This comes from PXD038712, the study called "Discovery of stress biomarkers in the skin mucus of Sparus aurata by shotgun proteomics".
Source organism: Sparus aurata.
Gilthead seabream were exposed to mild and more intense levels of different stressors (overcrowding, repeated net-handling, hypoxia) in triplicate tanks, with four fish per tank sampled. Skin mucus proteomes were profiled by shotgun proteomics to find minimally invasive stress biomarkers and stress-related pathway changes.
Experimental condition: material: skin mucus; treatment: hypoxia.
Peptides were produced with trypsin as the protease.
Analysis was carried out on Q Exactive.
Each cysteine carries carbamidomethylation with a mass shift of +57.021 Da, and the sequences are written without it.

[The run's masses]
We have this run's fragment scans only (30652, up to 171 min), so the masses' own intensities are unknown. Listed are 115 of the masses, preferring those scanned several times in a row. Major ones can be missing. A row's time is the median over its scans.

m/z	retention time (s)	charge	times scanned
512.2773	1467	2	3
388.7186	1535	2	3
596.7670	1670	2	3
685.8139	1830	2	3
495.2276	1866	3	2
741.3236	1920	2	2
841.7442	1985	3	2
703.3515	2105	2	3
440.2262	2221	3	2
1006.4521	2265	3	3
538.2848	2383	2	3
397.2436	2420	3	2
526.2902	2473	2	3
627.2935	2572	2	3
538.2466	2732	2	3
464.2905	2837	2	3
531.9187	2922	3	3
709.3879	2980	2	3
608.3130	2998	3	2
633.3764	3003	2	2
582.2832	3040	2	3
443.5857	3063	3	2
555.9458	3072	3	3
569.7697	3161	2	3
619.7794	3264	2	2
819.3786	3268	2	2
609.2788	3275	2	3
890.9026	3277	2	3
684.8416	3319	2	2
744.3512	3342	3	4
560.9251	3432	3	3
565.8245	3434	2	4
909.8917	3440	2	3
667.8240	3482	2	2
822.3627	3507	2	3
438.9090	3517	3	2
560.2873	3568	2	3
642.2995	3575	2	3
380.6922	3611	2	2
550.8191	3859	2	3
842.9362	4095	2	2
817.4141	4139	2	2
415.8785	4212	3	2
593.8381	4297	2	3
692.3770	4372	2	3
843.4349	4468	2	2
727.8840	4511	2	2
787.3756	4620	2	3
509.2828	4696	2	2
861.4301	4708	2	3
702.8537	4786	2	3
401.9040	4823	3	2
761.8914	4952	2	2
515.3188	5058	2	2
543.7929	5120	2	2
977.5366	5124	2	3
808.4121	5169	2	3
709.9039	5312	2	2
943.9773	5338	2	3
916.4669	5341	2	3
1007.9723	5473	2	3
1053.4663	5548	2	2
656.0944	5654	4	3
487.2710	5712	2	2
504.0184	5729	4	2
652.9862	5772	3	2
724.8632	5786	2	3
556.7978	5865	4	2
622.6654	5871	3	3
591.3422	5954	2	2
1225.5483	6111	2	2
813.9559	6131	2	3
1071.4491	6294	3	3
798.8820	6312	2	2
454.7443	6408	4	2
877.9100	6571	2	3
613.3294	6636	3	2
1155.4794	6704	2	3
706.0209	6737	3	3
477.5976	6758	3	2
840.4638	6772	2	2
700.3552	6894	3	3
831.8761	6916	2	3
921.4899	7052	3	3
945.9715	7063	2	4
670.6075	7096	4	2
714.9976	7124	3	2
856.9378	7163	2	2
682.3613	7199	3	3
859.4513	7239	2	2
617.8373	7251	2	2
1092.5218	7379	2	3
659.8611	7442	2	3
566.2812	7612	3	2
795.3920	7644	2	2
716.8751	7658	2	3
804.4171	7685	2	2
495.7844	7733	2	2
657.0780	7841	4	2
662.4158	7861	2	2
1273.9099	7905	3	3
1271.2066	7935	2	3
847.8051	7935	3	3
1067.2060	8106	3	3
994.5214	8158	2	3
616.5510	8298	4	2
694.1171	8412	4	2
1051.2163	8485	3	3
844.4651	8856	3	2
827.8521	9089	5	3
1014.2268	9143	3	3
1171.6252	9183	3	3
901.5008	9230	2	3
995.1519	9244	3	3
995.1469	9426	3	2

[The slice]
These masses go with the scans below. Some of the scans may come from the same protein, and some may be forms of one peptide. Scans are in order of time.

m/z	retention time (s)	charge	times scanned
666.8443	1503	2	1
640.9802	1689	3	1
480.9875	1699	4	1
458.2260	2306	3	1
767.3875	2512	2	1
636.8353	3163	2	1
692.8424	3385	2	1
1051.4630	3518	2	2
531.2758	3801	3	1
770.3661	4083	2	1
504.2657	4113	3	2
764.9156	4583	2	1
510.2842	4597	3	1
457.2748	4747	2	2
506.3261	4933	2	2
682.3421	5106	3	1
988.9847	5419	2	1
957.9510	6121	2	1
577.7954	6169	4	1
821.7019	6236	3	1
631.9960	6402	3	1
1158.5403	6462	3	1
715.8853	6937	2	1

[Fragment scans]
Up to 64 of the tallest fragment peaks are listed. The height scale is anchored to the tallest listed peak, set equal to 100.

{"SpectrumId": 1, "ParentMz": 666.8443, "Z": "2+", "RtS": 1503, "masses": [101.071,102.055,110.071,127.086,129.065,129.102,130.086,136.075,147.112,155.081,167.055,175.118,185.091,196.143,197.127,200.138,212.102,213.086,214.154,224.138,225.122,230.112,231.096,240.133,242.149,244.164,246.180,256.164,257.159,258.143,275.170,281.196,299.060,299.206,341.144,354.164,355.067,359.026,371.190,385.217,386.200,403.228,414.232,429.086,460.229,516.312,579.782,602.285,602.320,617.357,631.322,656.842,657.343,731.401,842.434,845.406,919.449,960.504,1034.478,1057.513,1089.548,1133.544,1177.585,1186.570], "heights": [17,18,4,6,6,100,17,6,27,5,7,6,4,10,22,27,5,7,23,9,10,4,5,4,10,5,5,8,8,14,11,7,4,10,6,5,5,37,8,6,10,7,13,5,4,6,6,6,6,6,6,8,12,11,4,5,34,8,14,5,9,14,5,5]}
Interpretation: AKVDPNETTMVK
Reliability: 99%
Protein: SUMO-activating enzyme subunit 1 (SAE1, A0A671WGM5)
Interpreted peaks:
immonium E: 102.055
y1-18: 129.102
y1-17: 130.086
y1: 147.112
b2: 200.138
y2: 246.180
b3-18: 281.196
b3: 299.206
int(PNE): 341.144
b4: 414.232
y8^2: 460.229
y11^2: 631.322
y8: 919.449
y9: 1034.478
y10: 1133.544
b11: 1186.570

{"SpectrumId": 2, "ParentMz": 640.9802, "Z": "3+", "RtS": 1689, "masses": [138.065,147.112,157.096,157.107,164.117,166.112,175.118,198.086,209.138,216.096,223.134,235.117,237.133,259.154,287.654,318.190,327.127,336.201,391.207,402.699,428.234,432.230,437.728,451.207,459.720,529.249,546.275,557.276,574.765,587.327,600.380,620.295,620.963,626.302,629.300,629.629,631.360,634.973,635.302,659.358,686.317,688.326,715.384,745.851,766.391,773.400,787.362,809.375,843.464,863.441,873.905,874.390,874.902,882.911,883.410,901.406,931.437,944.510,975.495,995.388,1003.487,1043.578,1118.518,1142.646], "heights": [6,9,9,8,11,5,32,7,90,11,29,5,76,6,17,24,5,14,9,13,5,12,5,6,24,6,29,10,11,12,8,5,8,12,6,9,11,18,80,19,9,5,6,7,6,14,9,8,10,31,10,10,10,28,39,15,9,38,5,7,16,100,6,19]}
Interpretation: RFQNINTENTEENRR
Reliability: 99%
Protein: Fructose-bisphosphate aldolase (ALDOA, A0A671VEZ0)
Interpreted peaks:
y1-18: 157.107
y2^2: 166.112
y1: 175.118
int(NT-18): 198.086
int(NT): 216.096
y3^2: 223.134
y4^2: 287.654
y6^2: 402.699
y3-17: 428.234
b3: 432.230
b7^2: 437.728
y7-17^2: 451.207
y7^2: 459.720
b4-17: 529.249
b4: 546.275
y4-17: 557.276
y9^2: 574.765
a5: 631.360
precursor-18^3: 634.973
precursor-17^3: 635.302
b5: 659.358
y5-17: 686.317
y11^2: 688.326
b6: 773.400
y6-17: 787.362
y13^2: 809.375
b14^2: 873.905
y14-17^2: 874.390
y14^2: 882.911
y14^2+i: 883.410
y7-17: 901.406
a8: 975.495
b8: 1003.487
Looks chimeric with: HVVTNEVVVQR, 2+, precursor 640.36. Ions: b2 237.133, b3 336.201, y5 600.380, y7 843.464, y8 944.510, y9 1043.578, y10 1142.646

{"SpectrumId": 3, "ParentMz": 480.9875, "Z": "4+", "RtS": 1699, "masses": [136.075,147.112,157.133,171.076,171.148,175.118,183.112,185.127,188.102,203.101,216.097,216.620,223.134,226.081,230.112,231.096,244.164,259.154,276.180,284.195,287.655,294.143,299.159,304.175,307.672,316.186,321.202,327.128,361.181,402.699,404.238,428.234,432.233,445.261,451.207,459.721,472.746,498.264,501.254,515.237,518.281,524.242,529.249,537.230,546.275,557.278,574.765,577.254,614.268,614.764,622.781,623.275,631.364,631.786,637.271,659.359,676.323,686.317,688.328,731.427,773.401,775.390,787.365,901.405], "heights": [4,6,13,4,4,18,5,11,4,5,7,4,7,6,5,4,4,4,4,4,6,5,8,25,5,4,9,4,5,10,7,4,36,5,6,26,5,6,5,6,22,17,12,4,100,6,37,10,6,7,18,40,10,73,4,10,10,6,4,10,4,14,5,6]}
The same neutral mass as scan 2, in a different charge state and at about the same time. Recurring here: scan 2's b6, y1, y3^2, y4^2, y6^2, y7^2, y9^2 and y11^2.
Interpretation: RFQNINTENTEENRR
Reliability: 99%
Protein: Fructose-bisphosphate aldolase (ALDOA, A0A671VEZ0)
Interpreted peaks:
y1: 175.118
int(NT-28): 188.102
int(TE-28): 203.101
int(NT): 216.097
b3^2: 216.620
y3^2: 223.134
int(TE): 231.096
a2: 276.180
y4^2: 287.655
b2: 304.175
y6^2: 402.699
a3: 404.238
y3-17: 428.234
b3: 432.233
y3: 445.261
y7-17^2: 451.207
y7^2: 459.721
y8-18^2: 515.237
a4: 518.281
y8^2: 524.242
b4-17: 529.249
b4: 546.275
y4-17: 557.278
y9^2: 574.765
y10-18^2: 622.781
y10-17^2: 623.275
a5: 631.364
y10^2: 631.786
b5: 659.359
y5-17: 686.317
y11^2: 688.328
b6: 773.401
y6-17: 787.365
y7-17: 901.405

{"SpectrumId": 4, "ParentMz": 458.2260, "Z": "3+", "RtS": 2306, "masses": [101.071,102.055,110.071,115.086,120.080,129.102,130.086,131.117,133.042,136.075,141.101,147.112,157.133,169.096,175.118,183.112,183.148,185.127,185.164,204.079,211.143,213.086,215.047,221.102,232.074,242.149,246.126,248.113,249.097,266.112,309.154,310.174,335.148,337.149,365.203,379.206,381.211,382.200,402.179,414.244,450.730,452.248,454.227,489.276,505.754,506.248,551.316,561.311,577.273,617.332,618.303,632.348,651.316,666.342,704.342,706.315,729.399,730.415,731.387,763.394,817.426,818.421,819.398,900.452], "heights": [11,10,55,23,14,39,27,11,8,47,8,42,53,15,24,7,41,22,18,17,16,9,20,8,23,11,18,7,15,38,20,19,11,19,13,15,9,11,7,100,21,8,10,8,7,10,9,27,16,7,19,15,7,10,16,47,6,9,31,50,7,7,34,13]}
Interpretation: ACLQHPDVAAYK
Reliability: 99%
Protein: Catenin alpha-1 (ctnna1, A0A671TZE5)
Interpreted peaks:
immonium Q: 101.071
immonium H: 110.071
y1-18: 129.102
y1-17: 130.086
immonium C(cam): 133.042
immonium Y: 136.075
y1: 147.112
a2: 204.079
b2: 232.074
int(VAA): 242.149
y2: 310.174
int(LQH): 379.206
y3: 381.211
y7^2: 382.200
int(CLQ): 402.179
y8^2: 450.730
y4: 452.248
int(PDVAA): 454.227
y9-18^2: 505.754
y9-17^2: 506.248
y5: 551.316
y11^2: 651.316
y6: 666.342
y7: 763.394
y8: 900.452

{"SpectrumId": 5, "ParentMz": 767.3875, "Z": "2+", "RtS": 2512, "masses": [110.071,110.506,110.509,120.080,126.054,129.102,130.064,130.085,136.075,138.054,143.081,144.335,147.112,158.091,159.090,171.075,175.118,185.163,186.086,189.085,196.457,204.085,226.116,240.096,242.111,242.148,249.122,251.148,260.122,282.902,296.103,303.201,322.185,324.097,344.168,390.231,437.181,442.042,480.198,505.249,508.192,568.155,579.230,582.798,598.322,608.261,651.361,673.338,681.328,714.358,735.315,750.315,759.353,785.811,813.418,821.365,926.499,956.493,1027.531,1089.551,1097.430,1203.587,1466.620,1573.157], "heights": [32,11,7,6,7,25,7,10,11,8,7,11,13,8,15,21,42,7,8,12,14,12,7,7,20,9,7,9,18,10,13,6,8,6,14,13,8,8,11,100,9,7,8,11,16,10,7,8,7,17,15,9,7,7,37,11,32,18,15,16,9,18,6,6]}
Interpretation: TSAANYISQHASGVK
Reliability: 99%
Protein: Complement component 5 (c5, A0A671TKG8)
Interpreted peaks:
immonium H: 110.071
y1-18: 129.102
y1-17: 130.085
immonium Y: 136.075
y1: 147.112
b2-18: 171.075
b2: 189.085
b3-18: 242.111
b3: 260.122
y3: 303.201
y4: 390.231
y6: 598.322
b6: 608.261
y13^2: 673.338
y8: 813.418
y9: 926.499
y10: 1089.551
y11: 1203.587

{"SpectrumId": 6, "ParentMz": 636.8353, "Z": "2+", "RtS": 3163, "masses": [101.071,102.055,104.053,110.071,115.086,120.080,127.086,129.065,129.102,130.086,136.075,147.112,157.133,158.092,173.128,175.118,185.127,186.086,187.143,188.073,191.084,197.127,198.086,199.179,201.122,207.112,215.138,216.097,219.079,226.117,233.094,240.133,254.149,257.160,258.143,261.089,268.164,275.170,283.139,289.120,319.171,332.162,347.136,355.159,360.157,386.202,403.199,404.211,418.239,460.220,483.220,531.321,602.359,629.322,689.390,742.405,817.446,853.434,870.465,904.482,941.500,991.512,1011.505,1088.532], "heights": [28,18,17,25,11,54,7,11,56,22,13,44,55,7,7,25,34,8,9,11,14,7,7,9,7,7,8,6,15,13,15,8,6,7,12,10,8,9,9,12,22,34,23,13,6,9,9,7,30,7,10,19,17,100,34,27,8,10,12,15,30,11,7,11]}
Interpretation: AIM[+15.9949]AQLPQEQK
Reliability: 99%
Protein: Catenin alpha-1 (ctnna1, A0A671TZE5)
Interpreted peaks:
immonium Q: 101.071
immonium E: 102.055
immonium M: 104.053
y1-18: 129.102
y1-17: 130.086
y1: 147.112
a2: 157.133
b2: 185.127
y2-18: 257.160
y2-17: 258.143
b3-64: 268.164
y2: 275.170
b3: 332.162
int(M[+15.9949]AQ): 347.136
int(PQE): 355.159
y3-18: 386.202
b4: 403.199
y3: 404.211
int(IM[+15.9949]AQ): 460.220
int(PQEQ): 483.220
y5: 629.322
y6: 742.405
y7-17: 853.434
y7: 870.465
y8: 941.500
y9: 1088.532

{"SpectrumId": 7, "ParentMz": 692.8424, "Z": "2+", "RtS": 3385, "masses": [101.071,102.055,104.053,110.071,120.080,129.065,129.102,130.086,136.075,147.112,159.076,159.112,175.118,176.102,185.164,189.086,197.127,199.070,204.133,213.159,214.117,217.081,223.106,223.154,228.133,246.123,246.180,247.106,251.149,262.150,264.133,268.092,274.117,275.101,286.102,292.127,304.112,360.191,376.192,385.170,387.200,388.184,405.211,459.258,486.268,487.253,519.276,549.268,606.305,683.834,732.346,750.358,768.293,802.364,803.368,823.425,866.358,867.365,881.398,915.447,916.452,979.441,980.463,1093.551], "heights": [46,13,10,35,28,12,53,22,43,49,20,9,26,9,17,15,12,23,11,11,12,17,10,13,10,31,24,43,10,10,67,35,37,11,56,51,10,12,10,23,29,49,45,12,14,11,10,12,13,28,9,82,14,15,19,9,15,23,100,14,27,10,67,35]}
Interpretation: QYLVMGSSGSEVK
Reliability: 99%
Protein: Complement component 5 (c5, A0A671TKG8)
Interpreted peaks:
a1: 101.071
immonium E: 102.055
immonium M: 104.053
y1-18: 129.102
y1-17: 130.086
immonium Y: 136.075
y1: 147.112
int(LV-28): 185.164
int(LV): 213.159
y2: 246.180
a2: 264.133
b2-18: 274.117
b2-17: 275.101
b2: 292.127
b3-18: 387.200
b3-17: 388.184
b3: 405.211
b4-18: 486.268
b4-17: 487.253
y5: 519.276
y6: 606.305
precursor-18^2: 683.834
y8-18: 732.346
y8: 750.358
y9: 881.398
y10: 980.463
y11: 1093.551
Looks chimeric with: DTSVIVEM[+15.9949]DNSR, 2+, precursor 691.32. Ions: y1 175.118, b2 217.081, y2 262.150, b3 304.112, y3 376.192, y7 866.358, y8 979.441

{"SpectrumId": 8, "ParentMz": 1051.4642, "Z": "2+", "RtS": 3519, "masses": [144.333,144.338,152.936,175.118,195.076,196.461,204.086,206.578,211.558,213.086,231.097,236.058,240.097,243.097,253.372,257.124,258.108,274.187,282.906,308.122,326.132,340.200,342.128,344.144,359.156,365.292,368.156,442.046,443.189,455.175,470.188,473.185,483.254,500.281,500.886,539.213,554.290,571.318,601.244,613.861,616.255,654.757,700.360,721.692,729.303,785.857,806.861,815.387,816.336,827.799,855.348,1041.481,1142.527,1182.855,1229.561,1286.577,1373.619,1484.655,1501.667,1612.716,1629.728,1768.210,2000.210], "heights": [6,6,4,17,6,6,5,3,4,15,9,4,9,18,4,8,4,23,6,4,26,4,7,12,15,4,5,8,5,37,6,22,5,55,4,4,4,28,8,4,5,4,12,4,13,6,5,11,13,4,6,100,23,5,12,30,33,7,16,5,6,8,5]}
Interpretation: [+42.0106]-AETEQQSGSTPEDEAPEVR
Reliability: 99%
Protein: Serine/threonine-protein phosphatase 2A activator (PTPA, A0A671VC13)
Interpreted peaks:
y1: 175.118
int(ET-18): 213.086
int(ET): 231.097
int(EQ-18): 240.097
b2: 243.097
int(QQ): 257.124
int(EQ): 258.108
y2: 274.187
b3-18: 326.132
int(PED): 342.128
b3: 344.144
int(TEQ): 359.156
b4-18: 455.175
b4: 473.185
y4-17: 483.254
y4: 500.281
y5-17: 554.290
y5: 571.318
b5: 601.244
y6: 700.360
b6: 729.303
y15-17^2: 806.861
y7: 815.387
b7: 816.336
b8-18: 855.348
y9: 1041.481
y10: 1142.527
y11: 1229.561
y12: 1286.577
y13: 1373.619
y14-17: 1484.655
y14: 1501.667
y15-17: 1612.716
y15: 1629.728

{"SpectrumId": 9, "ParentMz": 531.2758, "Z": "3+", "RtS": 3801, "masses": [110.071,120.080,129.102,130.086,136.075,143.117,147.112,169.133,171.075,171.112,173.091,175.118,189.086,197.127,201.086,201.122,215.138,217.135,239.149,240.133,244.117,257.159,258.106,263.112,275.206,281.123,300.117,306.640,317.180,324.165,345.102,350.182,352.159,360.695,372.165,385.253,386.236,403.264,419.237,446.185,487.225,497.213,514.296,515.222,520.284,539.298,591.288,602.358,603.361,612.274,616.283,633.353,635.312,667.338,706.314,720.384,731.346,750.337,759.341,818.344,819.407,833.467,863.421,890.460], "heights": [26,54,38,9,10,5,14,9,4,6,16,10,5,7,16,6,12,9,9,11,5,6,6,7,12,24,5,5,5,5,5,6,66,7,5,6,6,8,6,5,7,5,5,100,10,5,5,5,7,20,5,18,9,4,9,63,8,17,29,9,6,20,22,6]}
Interpretation: [+42.0106]-THAYPFLSTEQKK
Reliability: 99%
Protein: Fructose-bisphosphate aldolase (ALDOA, A0A671VEZ0)
Interpreted peaks:
immonium H: 110.071
immonium F: 120.080
y1-18: 129.102
y1-17: 130.086
immonium Y: 136.075
y1: 147.112
int(ST-18): 171.075
int(ST): 189.086
int(LS): 201.122
int(QK): 257.159
int(EQ): 258.106
b2-18: 263.112
y2: 275.206
b2: 281.123
b5^2: 306.640
y5^2: 317.180
a3: 324.165
b3: 352.159
y6^2: 360.695
int(HAY): 372.165
y3-18: 385.253
y3-17: 386.236
y3: 403.264
int(STEQ): 446.185
a4: 487.225
b4-18: 497.213
y4-18: 514.296
b4: 515.222
y9^2: 539.298
b5: 612.274
y5: 633.353
y6: 720.384
a6: 731.346
b6: 759.341
y7: 833.467

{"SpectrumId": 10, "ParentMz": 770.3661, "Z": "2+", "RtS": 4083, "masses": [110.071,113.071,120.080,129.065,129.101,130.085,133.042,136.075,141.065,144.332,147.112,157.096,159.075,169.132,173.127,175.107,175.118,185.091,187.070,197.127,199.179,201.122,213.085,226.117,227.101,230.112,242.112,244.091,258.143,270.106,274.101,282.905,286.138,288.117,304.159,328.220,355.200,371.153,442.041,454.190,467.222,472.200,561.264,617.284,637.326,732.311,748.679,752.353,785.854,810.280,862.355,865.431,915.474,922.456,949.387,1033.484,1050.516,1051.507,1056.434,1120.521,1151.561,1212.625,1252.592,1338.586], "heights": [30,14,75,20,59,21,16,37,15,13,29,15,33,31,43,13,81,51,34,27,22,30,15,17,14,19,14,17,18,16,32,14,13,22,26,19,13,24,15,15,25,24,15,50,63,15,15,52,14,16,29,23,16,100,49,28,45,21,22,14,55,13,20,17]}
Interpretation: GETTTQGLDGLYER
Reliability: 99%
Protein: Fructose-bisphosphate aldolase (ALDOA, A0A671VEZ0)
Interpreted peaks:
immonium Y: 136.075
a2: 159.075
y1: 175.118
b2: 187.070
b3-18: 270.106
int(GLD): 286.138
b3: 288.117
y2: 304.159
b4-18: 371.153
y3: 467.222
b5-18: 472.200
y5: 637.326
y6: 752.353
y7: 865.431
y8: 922.456
y9-17: 1033.484
y9: 1050.516
y10: 1151.561

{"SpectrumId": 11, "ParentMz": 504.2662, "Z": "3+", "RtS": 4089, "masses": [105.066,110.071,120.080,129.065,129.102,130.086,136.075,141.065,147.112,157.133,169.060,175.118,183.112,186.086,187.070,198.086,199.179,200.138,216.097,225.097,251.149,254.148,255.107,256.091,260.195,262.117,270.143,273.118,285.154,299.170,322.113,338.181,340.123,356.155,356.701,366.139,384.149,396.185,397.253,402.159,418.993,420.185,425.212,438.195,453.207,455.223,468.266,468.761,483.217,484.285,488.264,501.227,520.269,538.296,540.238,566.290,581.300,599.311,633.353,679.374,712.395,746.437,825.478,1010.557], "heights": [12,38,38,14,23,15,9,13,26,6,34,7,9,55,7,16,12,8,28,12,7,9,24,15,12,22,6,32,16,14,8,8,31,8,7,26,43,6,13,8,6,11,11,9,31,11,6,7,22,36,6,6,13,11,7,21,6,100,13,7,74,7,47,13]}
Interpretation: EGSQVGQLIDSHIK
Reliability: 99%
Protein: UMP-CMP kinase (CMPK1, A0A671WXY1)
Interpreted peaks:
immonium H: 110.071
y1-18: 129.102
y1-17: 130.086
y1: 147.112
b2-18: 169.060
int(GQ): 186.086
b2: 187.070
int(SQ-18): 198.086
int(SQ): 216.097
int(SH): 225.097
int(HI): 251.149
int(GSQ-18): 255.107
b3-18: 256.091
y2: 260.195
int(GSQ): 273.118
int(QVG): 285.154
int(GQL): 299.170
int(DSH-18): 322.113
int(SHI): 338.181
int(DSH): 340.123
y6^2: 356.701
b4-18: 384.149
y3: 397.253
b4: 402.159
int(IDSH): 453.207
y8-18^2: 468.266
y8-17^2: 468.761
b5-18: 483.217
y4: 484.285
b5: 501.227
b6-18: 540.238
y5-18: 581.300
y5: 599.311
y6: 712.395
y7: 825.478
y9: 1010.557

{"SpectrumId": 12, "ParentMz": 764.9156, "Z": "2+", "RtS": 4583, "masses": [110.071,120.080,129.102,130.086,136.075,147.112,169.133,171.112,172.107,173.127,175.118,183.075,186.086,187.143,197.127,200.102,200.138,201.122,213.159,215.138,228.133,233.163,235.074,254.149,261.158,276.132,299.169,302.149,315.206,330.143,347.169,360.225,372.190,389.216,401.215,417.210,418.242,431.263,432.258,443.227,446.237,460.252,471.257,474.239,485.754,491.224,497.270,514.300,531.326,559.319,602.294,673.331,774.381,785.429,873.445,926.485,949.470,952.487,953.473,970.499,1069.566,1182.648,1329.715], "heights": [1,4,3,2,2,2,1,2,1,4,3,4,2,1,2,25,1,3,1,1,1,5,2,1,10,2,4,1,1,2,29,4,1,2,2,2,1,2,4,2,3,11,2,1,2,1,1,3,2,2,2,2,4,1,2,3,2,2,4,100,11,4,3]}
Interpretation: AQFLVPVTAQGQNR
Reliability: 99%
Protein: SUMO-activating enzyme subunit 1 (SAE1, A0A671WGM5)
Interpreted peaks:
immonium F: 120.080
int(VP-28): 169.133
a2: 172.107
int(VT-28): 173.127
y1: 175.118
b2-17: 183.075
int(QG): 186.086
int(VP): 197.127
b2: 200.102
int(VT): 201.122
int(LV): 213.159
int(FL-28): 233.163
int(FL): 261.158
int(QF): 276.132
b3-17: 330.143
b3: 347.169
int(FLV): 360.225
int(QFL): 389.216
a4: 432.258
b4-17: 443.227
b4: 460.252
y4: 474.239
y9^2: 485.754
int(PVTAQ): 497.270
a5: 531.326
b5: 559.319
y5: 602.294
y6: 673.331
y7: 774.381
y8: 873.445
y9-18: 952.487
y9-17: 953.473
y9: 970.499
y10: 1069.566
y11: 1182.648
y12: 1329.715

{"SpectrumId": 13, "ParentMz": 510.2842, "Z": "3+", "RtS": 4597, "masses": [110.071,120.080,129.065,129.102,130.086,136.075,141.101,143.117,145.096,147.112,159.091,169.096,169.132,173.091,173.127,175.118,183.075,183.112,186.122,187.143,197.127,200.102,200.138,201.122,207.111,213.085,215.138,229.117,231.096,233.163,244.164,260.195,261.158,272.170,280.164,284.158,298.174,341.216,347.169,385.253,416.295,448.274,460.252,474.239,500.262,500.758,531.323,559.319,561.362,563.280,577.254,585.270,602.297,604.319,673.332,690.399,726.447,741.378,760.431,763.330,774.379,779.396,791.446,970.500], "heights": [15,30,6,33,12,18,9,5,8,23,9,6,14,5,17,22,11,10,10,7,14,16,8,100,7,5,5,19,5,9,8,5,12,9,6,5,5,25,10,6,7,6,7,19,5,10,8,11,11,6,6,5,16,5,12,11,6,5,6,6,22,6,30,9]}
Same neutral mass as scan 12, at another charge and at about the same time. Shared peaks include that scan's b4, b5, y1, y4, y5, y6, y7 and y9.
Interpretation: AQFLVPVTAQGQNR
Reliability: 90%
Protein: SUMO-activating enzyme subunit 1 (SAE1, A0A671WGM5)
Interpreted peaks:
immonium F: 120.080
y1: 175.118
b2-17: 183.075
b2: 200.102
int(PVT-18): 280.164
int(PVT): 298.174
b3: 347.169
b4: 460.252
y4: 474.239
a5: 531.323
b5: 559.319
y5-17: 585.270
y5: 602.297
y6: 673.332
y7: 774.379
y9: 970.500

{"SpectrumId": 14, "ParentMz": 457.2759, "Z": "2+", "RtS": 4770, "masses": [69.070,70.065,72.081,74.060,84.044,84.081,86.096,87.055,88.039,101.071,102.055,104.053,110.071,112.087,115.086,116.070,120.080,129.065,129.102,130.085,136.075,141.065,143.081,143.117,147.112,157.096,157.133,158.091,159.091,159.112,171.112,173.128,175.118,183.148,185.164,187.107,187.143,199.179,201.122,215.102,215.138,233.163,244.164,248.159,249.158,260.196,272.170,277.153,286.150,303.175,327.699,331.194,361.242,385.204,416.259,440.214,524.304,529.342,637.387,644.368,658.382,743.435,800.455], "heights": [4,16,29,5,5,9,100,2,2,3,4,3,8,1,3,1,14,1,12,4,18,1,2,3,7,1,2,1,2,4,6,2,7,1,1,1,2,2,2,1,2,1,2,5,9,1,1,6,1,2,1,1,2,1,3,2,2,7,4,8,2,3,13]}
Interpretation: IGVDLLQR
Reliability: 99%
Protein: Eukaryotic translation initiation factor 3 subunit F (EIF3F, A0A671UPF0)
Interpreted peaks:
immonium V: 72.081
immonium Q-17: 84.044
immonium L/I: 86.096
immonium D: 88.039
immonium Q: 101.071
immonium R-17: 112.087
int(GV-28): 129.102
a2: 143.117
int(GV): 157.096
y1-17: 158.091
b2: 171.112
y1: 175.118
int(VD-28): 187.107
int(VD): 215.102
y2-17: 286.150
y2: 303.175
b4: 385.204
y3: 416.259
y4: 529.342
y5: 644.368
y6: 743.435
y7: 800.455

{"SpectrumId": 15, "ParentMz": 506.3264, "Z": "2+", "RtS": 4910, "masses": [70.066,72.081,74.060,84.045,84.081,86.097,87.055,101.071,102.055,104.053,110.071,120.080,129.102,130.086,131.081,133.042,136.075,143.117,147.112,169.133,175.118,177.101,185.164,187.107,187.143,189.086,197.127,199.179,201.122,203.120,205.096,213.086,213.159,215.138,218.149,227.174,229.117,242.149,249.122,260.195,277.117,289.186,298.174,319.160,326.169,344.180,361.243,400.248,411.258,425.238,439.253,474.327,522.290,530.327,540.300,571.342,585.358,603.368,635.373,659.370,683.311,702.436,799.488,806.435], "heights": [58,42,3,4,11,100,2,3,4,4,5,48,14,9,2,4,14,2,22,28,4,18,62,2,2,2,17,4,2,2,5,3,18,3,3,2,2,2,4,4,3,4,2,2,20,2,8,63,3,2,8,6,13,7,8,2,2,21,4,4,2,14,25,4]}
Interpretation: IVPVEITIK
Reliability: 99%
Protein: UMP-CMP kinase (CMPK1, A0A671WXY1)
Interpreted peaks:
immonium P: 70.066
immonium V: 72.081
immonium T: 74.060
immonium E-18: 84.045
immonium K-17: 84.081
immonium L/I: 86.097
immonium E: 102.055
y1-18: 129.102
y1-17: 130.086
y1: 147.112
int(VP-28): 169.133
a2: 185.164
int(IT-28): 187.143
int(VP): 197.127
int(VE-28): 201.122
b2: 213.159
int(IT): 215.138
int(VE): 229.117
y2: 260.195
int(PVE): 326.169
int(EIT): 344.180
y3: 361.243
y7^2: 400.248
int(VPVE): 425.238
int(PVEI): 439.253
y4: 474.327
int(PVEIT): 540.300
y5-18: 585.358
y5: 603.368
y6: 702.436
y7: 799.488
Looks chimeric with: GFFEGAIAAK, 2+, precursor 505.77. Ions: b2 205.096, y2 218.149, y3 289.186, y6 530.327, y7 659.370, y8 806.435

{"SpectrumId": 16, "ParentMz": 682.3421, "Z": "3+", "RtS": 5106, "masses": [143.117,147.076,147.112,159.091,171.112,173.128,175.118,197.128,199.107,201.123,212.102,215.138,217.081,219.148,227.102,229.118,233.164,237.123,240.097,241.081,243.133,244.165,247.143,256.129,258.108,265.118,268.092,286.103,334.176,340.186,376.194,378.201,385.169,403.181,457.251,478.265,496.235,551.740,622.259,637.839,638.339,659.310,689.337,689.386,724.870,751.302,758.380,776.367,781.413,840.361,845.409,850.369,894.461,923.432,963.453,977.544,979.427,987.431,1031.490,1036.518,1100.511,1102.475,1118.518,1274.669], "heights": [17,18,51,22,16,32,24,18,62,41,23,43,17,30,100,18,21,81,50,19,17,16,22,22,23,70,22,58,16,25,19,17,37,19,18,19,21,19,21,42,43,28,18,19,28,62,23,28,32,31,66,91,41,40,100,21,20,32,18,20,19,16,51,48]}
Interpretation: EQPELSSPAEETLRPFSK
Reliability: 90%
Protein: Interleukin-1 beta (il1fma, A0A671WS38)
Interpreted peaks:
y1: 147.112
b2-18: 240.097
b2-17: 241.081
b2: 258.108
y4: 478.265
y11^2: 637.839
y11^2+i: 638.339
y13^2: 724.870
y14^2: 781.413
y16^2: 894.461
y8: 977.544
y11: 1274.669

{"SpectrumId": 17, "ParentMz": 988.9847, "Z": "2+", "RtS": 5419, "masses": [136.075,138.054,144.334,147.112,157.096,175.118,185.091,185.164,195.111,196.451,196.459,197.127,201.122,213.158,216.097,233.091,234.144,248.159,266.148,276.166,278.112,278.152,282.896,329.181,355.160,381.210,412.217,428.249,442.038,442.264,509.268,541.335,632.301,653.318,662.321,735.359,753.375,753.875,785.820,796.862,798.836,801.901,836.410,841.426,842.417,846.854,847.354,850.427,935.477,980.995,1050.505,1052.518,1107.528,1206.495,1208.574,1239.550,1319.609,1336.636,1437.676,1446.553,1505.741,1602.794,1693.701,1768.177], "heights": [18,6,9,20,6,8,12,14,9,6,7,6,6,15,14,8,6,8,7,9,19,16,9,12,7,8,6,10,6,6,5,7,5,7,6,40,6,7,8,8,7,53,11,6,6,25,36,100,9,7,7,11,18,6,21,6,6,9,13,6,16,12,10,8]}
Interpretation: YNPPPNELSTESGLTVMK
Reliability: 90%
Protein: Complement component 5 (c5, A0A671TKG8)
Interpreted peaks:
immonium Y: 136.075
y1: 147.112
b2: 278.112
y2: 278.152
y14^2: 753.375
y14^2+i: 753.875
y15^2: 801.901
y16-18^2: 841.426
y16^2: 850.427
y10: 1052.518
y14: 1505.741
y15: 1602.794

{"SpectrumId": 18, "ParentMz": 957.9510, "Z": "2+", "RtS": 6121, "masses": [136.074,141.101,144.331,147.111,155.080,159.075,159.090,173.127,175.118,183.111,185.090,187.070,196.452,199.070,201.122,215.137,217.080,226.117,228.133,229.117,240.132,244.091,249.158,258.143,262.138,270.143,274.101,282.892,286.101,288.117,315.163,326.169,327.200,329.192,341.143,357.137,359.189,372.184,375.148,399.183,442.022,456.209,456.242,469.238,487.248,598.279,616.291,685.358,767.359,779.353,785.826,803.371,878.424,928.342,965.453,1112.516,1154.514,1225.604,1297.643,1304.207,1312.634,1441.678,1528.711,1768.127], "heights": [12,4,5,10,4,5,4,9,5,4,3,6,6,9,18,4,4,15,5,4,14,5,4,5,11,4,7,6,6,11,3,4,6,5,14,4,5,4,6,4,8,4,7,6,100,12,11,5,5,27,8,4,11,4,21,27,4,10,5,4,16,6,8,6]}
Interpretation: VTGESESLFSVYEPQDK
Reliability: 99%
Protein: Complement component 5 (c5, A0A671TKG8)
Interpreted peaks:
immonium Y: 136.074
y1: 147.111
int(TG): 159.075
a2: 173.127
b2-18: 183.111
int(GE): 187.070
int(ES-18): 199.070
b2: 201.122
int(ES): 217.080
int(PQ): 226.117
b3-18: 240.132
int(QD): 244.091
b3: 258.143
y2: 262.138
int(GES): 274.101
int(TGE): 288.117
int(PQD): 341.143
y3-18: 372.184
int(TGES): 375.148
b5-18: 456.209
y4-18: 469.238
y4: 487.248
y5-18: 598.279
y5: 616.291
y6: 779.353
b8: 803.371
y7: 878.424
y8: 965.453
y9: 1112.516
y10: 1225.604
y11: 1312.634
y12: 1441.678
y13: 1528.711

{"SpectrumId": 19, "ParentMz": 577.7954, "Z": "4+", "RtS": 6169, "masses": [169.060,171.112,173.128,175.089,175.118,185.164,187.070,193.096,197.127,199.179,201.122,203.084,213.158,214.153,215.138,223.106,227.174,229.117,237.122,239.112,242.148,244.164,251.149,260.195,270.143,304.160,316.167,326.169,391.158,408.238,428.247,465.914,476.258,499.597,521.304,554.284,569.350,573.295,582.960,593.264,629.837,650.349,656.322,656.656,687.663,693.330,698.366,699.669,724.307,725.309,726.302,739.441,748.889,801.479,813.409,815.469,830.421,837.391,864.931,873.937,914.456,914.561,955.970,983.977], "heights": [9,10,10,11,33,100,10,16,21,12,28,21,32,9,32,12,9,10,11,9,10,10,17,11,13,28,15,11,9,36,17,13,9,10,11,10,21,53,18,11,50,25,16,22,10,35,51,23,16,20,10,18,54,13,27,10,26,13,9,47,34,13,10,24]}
Interpretation: IVEGYSYTHLSAGDLLREER
Reliability: 99%
Protein: UMP-CMP kinase (CMPK1, A0A671WXY1)
Interpreted peaks:
int(EG-18): 169.060
int(LS-28): 173.128
y1: 175.118
a2: 185.164
int(EG): 187.070
int(LL-28): 199.179
int(LS): 201.122
b2: 213.158
int(LL): 227.174
int(VE): 229.117
int(TH): 239.112
int(HL): 251.149
y2: 304.160
y6^2: 408.238
y12^3: 465.914
y13^3: 499.597
y10^2: 573.295
y15^3: 582.960
y11^2: 629.837
y17^3: 656.322
y17^3+i: 656.656
y12^2: 698.366
y13^2: 748.889
y6: 815.469
y14^2: 830.421
y15-18^2: 864.931
y15^2: 873.937
y17^2: 983.977

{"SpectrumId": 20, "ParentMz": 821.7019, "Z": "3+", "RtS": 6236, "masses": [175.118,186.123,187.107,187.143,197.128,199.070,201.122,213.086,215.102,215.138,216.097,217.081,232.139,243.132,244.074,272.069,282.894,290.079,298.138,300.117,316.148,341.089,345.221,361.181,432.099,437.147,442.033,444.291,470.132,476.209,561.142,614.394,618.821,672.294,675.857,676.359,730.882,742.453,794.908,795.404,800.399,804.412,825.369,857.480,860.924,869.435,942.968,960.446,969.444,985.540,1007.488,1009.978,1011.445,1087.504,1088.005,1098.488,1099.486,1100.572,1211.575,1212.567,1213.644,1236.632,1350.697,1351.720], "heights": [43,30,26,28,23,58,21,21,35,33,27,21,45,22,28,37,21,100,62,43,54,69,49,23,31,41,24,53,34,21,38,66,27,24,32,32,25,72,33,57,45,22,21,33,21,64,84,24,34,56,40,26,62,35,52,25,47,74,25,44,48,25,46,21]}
Interpretation: ECCEFMQQHLDQDQGLVLGR
Reliability: 99%
Protein: Complement component 5 (c5, A0A671TKG8)
Interpreted peaks:
y1: 175.118
y2: 232.139
b2-18: 272.069
b2: 290.079
y3: 345.221
b3-18: 432.099
int(CEF): 437.147
y4: 444.291
b4-18: 561.142
y6: 614.394
y12^2: 675.857
y12^2+i: 676.359
y13-18^2: 730.882
y7: 742.453
y14-18^2: 794.908
y14-17^2: 795.404
y8: 857.480
y15-17^2: 860.924
y15^2: 869.435
y16^2: 942.968
y9: 985.540
y17^2: 1007.488
y18^2: 1087.504
y18^2+i: 1088.005
y10: 1100.572
y11: 1213.644
y12: 1350.697

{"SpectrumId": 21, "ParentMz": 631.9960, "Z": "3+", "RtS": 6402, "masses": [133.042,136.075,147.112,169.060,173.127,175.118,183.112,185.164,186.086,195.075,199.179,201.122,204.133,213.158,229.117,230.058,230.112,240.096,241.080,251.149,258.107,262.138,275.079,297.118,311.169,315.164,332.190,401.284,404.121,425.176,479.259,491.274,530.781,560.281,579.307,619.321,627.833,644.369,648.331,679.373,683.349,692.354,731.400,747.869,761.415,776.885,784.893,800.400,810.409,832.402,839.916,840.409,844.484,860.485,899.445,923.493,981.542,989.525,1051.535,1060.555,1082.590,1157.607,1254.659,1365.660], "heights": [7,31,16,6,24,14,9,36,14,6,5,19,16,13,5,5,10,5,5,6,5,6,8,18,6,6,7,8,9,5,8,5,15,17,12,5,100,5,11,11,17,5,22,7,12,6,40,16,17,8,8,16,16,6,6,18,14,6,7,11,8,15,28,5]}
Against scan 19, this peptide measures about 414.19 Da lighter. Recurring here: scan 19's b2 and y1. Moved by the same mass, divided by the ion's charge: scan 19's y6 to 401.284 (y3 here), y12^2 to 491.274 (y9^2 here), y17^2 to 776.885 (y14^2 here).
Interpretation: IVEGYSYTHLSAGDLLR
Reliability: 99%
Protein: UMP-CMP kinase (CMPK1, A0A671WXY1)
Interpreted peaks:
immonium Y: 136.075
y1: 175.118
a2: 185.164
b2: 213.158
y3: 401.284
y9^2: 491.274
y6: 644.369
y7: 731.400
y14^2: 776.885
y15-18^2: 832.402
y8: 844.484
y9: 981.542
y10: 1082.590

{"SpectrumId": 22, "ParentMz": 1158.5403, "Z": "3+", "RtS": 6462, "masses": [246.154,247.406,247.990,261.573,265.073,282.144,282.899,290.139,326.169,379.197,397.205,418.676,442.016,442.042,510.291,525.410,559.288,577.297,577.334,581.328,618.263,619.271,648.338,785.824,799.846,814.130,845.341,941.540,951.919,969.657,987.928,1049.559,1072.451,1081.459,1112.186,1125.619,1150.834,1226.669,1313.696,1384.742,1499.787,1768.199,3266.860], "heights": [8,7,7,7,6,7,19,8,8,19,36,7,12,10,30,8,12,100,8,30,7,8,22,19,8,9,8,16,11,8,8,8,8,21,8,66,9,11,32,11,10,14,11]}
Interpretation: EGGELNGGGDRGQDTATMAASNASTPSPSADLLGIR
Reliability: 60%
Protein: AP-2 complex subunit alpha (AP2A1, A0A671YC99), if the peptide is right
Interpreted peaks:
int(PSP): 282.144
b17-17^2: 799.846
y9: 941.540
b23-17^2: 1072.451
b12-18: 1081.459
y11: 1125.619
y12: 1226.669
y13: 1313.696
y14: 1384.742

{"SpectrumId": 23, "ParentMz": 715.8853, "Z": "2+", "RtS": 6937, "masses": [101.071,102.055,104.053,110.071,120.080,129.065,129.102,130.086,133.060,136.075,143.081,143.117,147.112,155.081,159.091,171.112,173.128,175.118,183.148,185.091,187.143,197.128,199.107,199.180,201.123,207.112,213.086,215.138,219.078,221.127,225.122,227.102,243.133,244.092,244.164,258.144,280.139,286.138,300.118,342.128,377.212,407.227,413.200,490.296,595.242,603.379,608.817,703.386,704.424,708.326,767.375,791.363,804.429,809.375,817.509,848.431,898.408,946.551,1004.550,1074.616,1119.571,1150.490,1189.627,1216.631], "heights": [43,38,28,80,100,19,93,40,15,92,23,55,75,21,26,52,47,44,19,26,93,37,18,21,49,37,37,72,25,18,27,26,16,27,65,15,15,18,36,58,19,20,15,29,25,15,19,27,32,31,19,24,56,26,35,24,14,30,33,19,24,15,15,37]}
Interpretation: TLPDSLTTWQIR
Reliability: 99%
Protein: Complement component 5 (c5, A0A671TKG8)
Interpreted peaks:
immonium Q: 101.071
immonium W: 159.091
y1: 175.118
a2: 187.143
b2-18: 197.128
b2: 215.138
int(PDS): 300.118
int(LPDS): 413.200
y10^2: 608.817
y5: 703.386
y6: 804.429
y8: 1004.550
y9: 1119.571
y10: 1216.631

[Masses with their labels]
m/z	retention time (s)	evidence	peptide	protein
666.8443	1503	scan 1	AKVDPNETTMVK	SAE1
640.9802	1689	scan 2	RFQNINTENTEENRR	ALDOA
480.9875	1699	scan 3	RFQNINTENTEENRR	ALDOA
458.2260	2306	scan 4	ACLQHPDVAAYK	ctnna1
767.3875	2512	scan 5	TSAANYISQHASGVK	Complement component 5 (A0A671TKG8)
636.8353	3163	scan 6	AIM[+15.9949]AQLPQEQK	ctnna1
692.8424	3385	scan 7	QYLVMGSSGSEVK	Complement component 5 (A0A671TKG8)
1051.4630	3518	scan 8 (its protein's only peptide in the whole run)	[+42.0106]-AETEQQSGSTPEDEAPEVR	PTPA (rests on one peptide)
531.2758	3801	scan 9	[+42.0106]-THAYPFLSTEQKK	ALDOA
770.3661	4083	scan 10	GETTTQGLDGLYER	ALDOA
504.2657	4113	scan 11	EGSQVGQLIDSHIK	CMPK1
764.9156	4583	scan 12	AQFLVPVTAQGQNR	SAE1
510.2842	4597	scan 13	AQFLVPVTAQGQNR	SAE1
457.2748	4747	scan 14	IGVDLLQR	EIF3F
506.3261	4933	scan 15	IVPVEITIK	CMPK1
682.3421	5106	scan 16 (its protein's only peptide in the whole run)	EQPELSSPAEETLRPFSK	il1fma (rests on one peptide)
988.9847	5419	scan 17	YNPPPNELSTESGLTVMK	Complement component 5 (A0A671TKG8)
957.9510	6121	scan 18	VTGESESLFSVYEPQDK	Complement component 5 (A0A671TKG8)
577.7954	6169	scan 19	IVEGYSYTHLSAGDLLREER	CMPK1
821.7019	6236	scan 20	ECCEFMQQHLDQDQGLVLGR	Complement component 5 (A0A671TKG8)
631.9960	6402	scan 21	IVEGYSYTHLSAGDLLR	CMPK1
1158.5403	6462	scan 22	EGGELNGGGDRGQDTATMAASNASTPSPSADLLGIR (uncertain)	AP2A1, if the peptide is right
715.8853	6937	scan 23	TLPDSLTTWQIR	Complement component 5 (A0A671TKG8)

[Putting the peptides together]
- Scans 1, 12 and 13: 2 peptides of SUMO-activating enzyme subunit 1 (SAE1, A0A671WGM5). These scans cover residues 79-92 and 199-210 of its 348 residues.
- Scans 2, 3, 9 and 10: 3 peptides of Fructose-bisphosphate aldolase (ALDOA, A0A671VEZ0). These scans cover residues 2-14, 43-57 and 121-134 of its 364 residues.
- Scans 4 and 6: 2 peptides of Catenin alpha-1 (ctnna1, A0A671TZE5). These scans cover residues 295-306 and 739-749 of its 975 residues.
- Scans 5, 7, 17, 18, 20 and 23: 6 peptides of Complement component 5 (c5, A0A671TKG8). These scans cover residues 734-753, 792-803, 1182-1196, 1417-1434, 1494-1510 and 1628-1640 of its 1691 residues.
- Scans 11, 15, 19 and 21: 4 peptides of UMP-CMP kinase (CMPK1, A0A671WXY1). These scans cover residues 46-65, 68-81 and 85-93 of its 219 residues.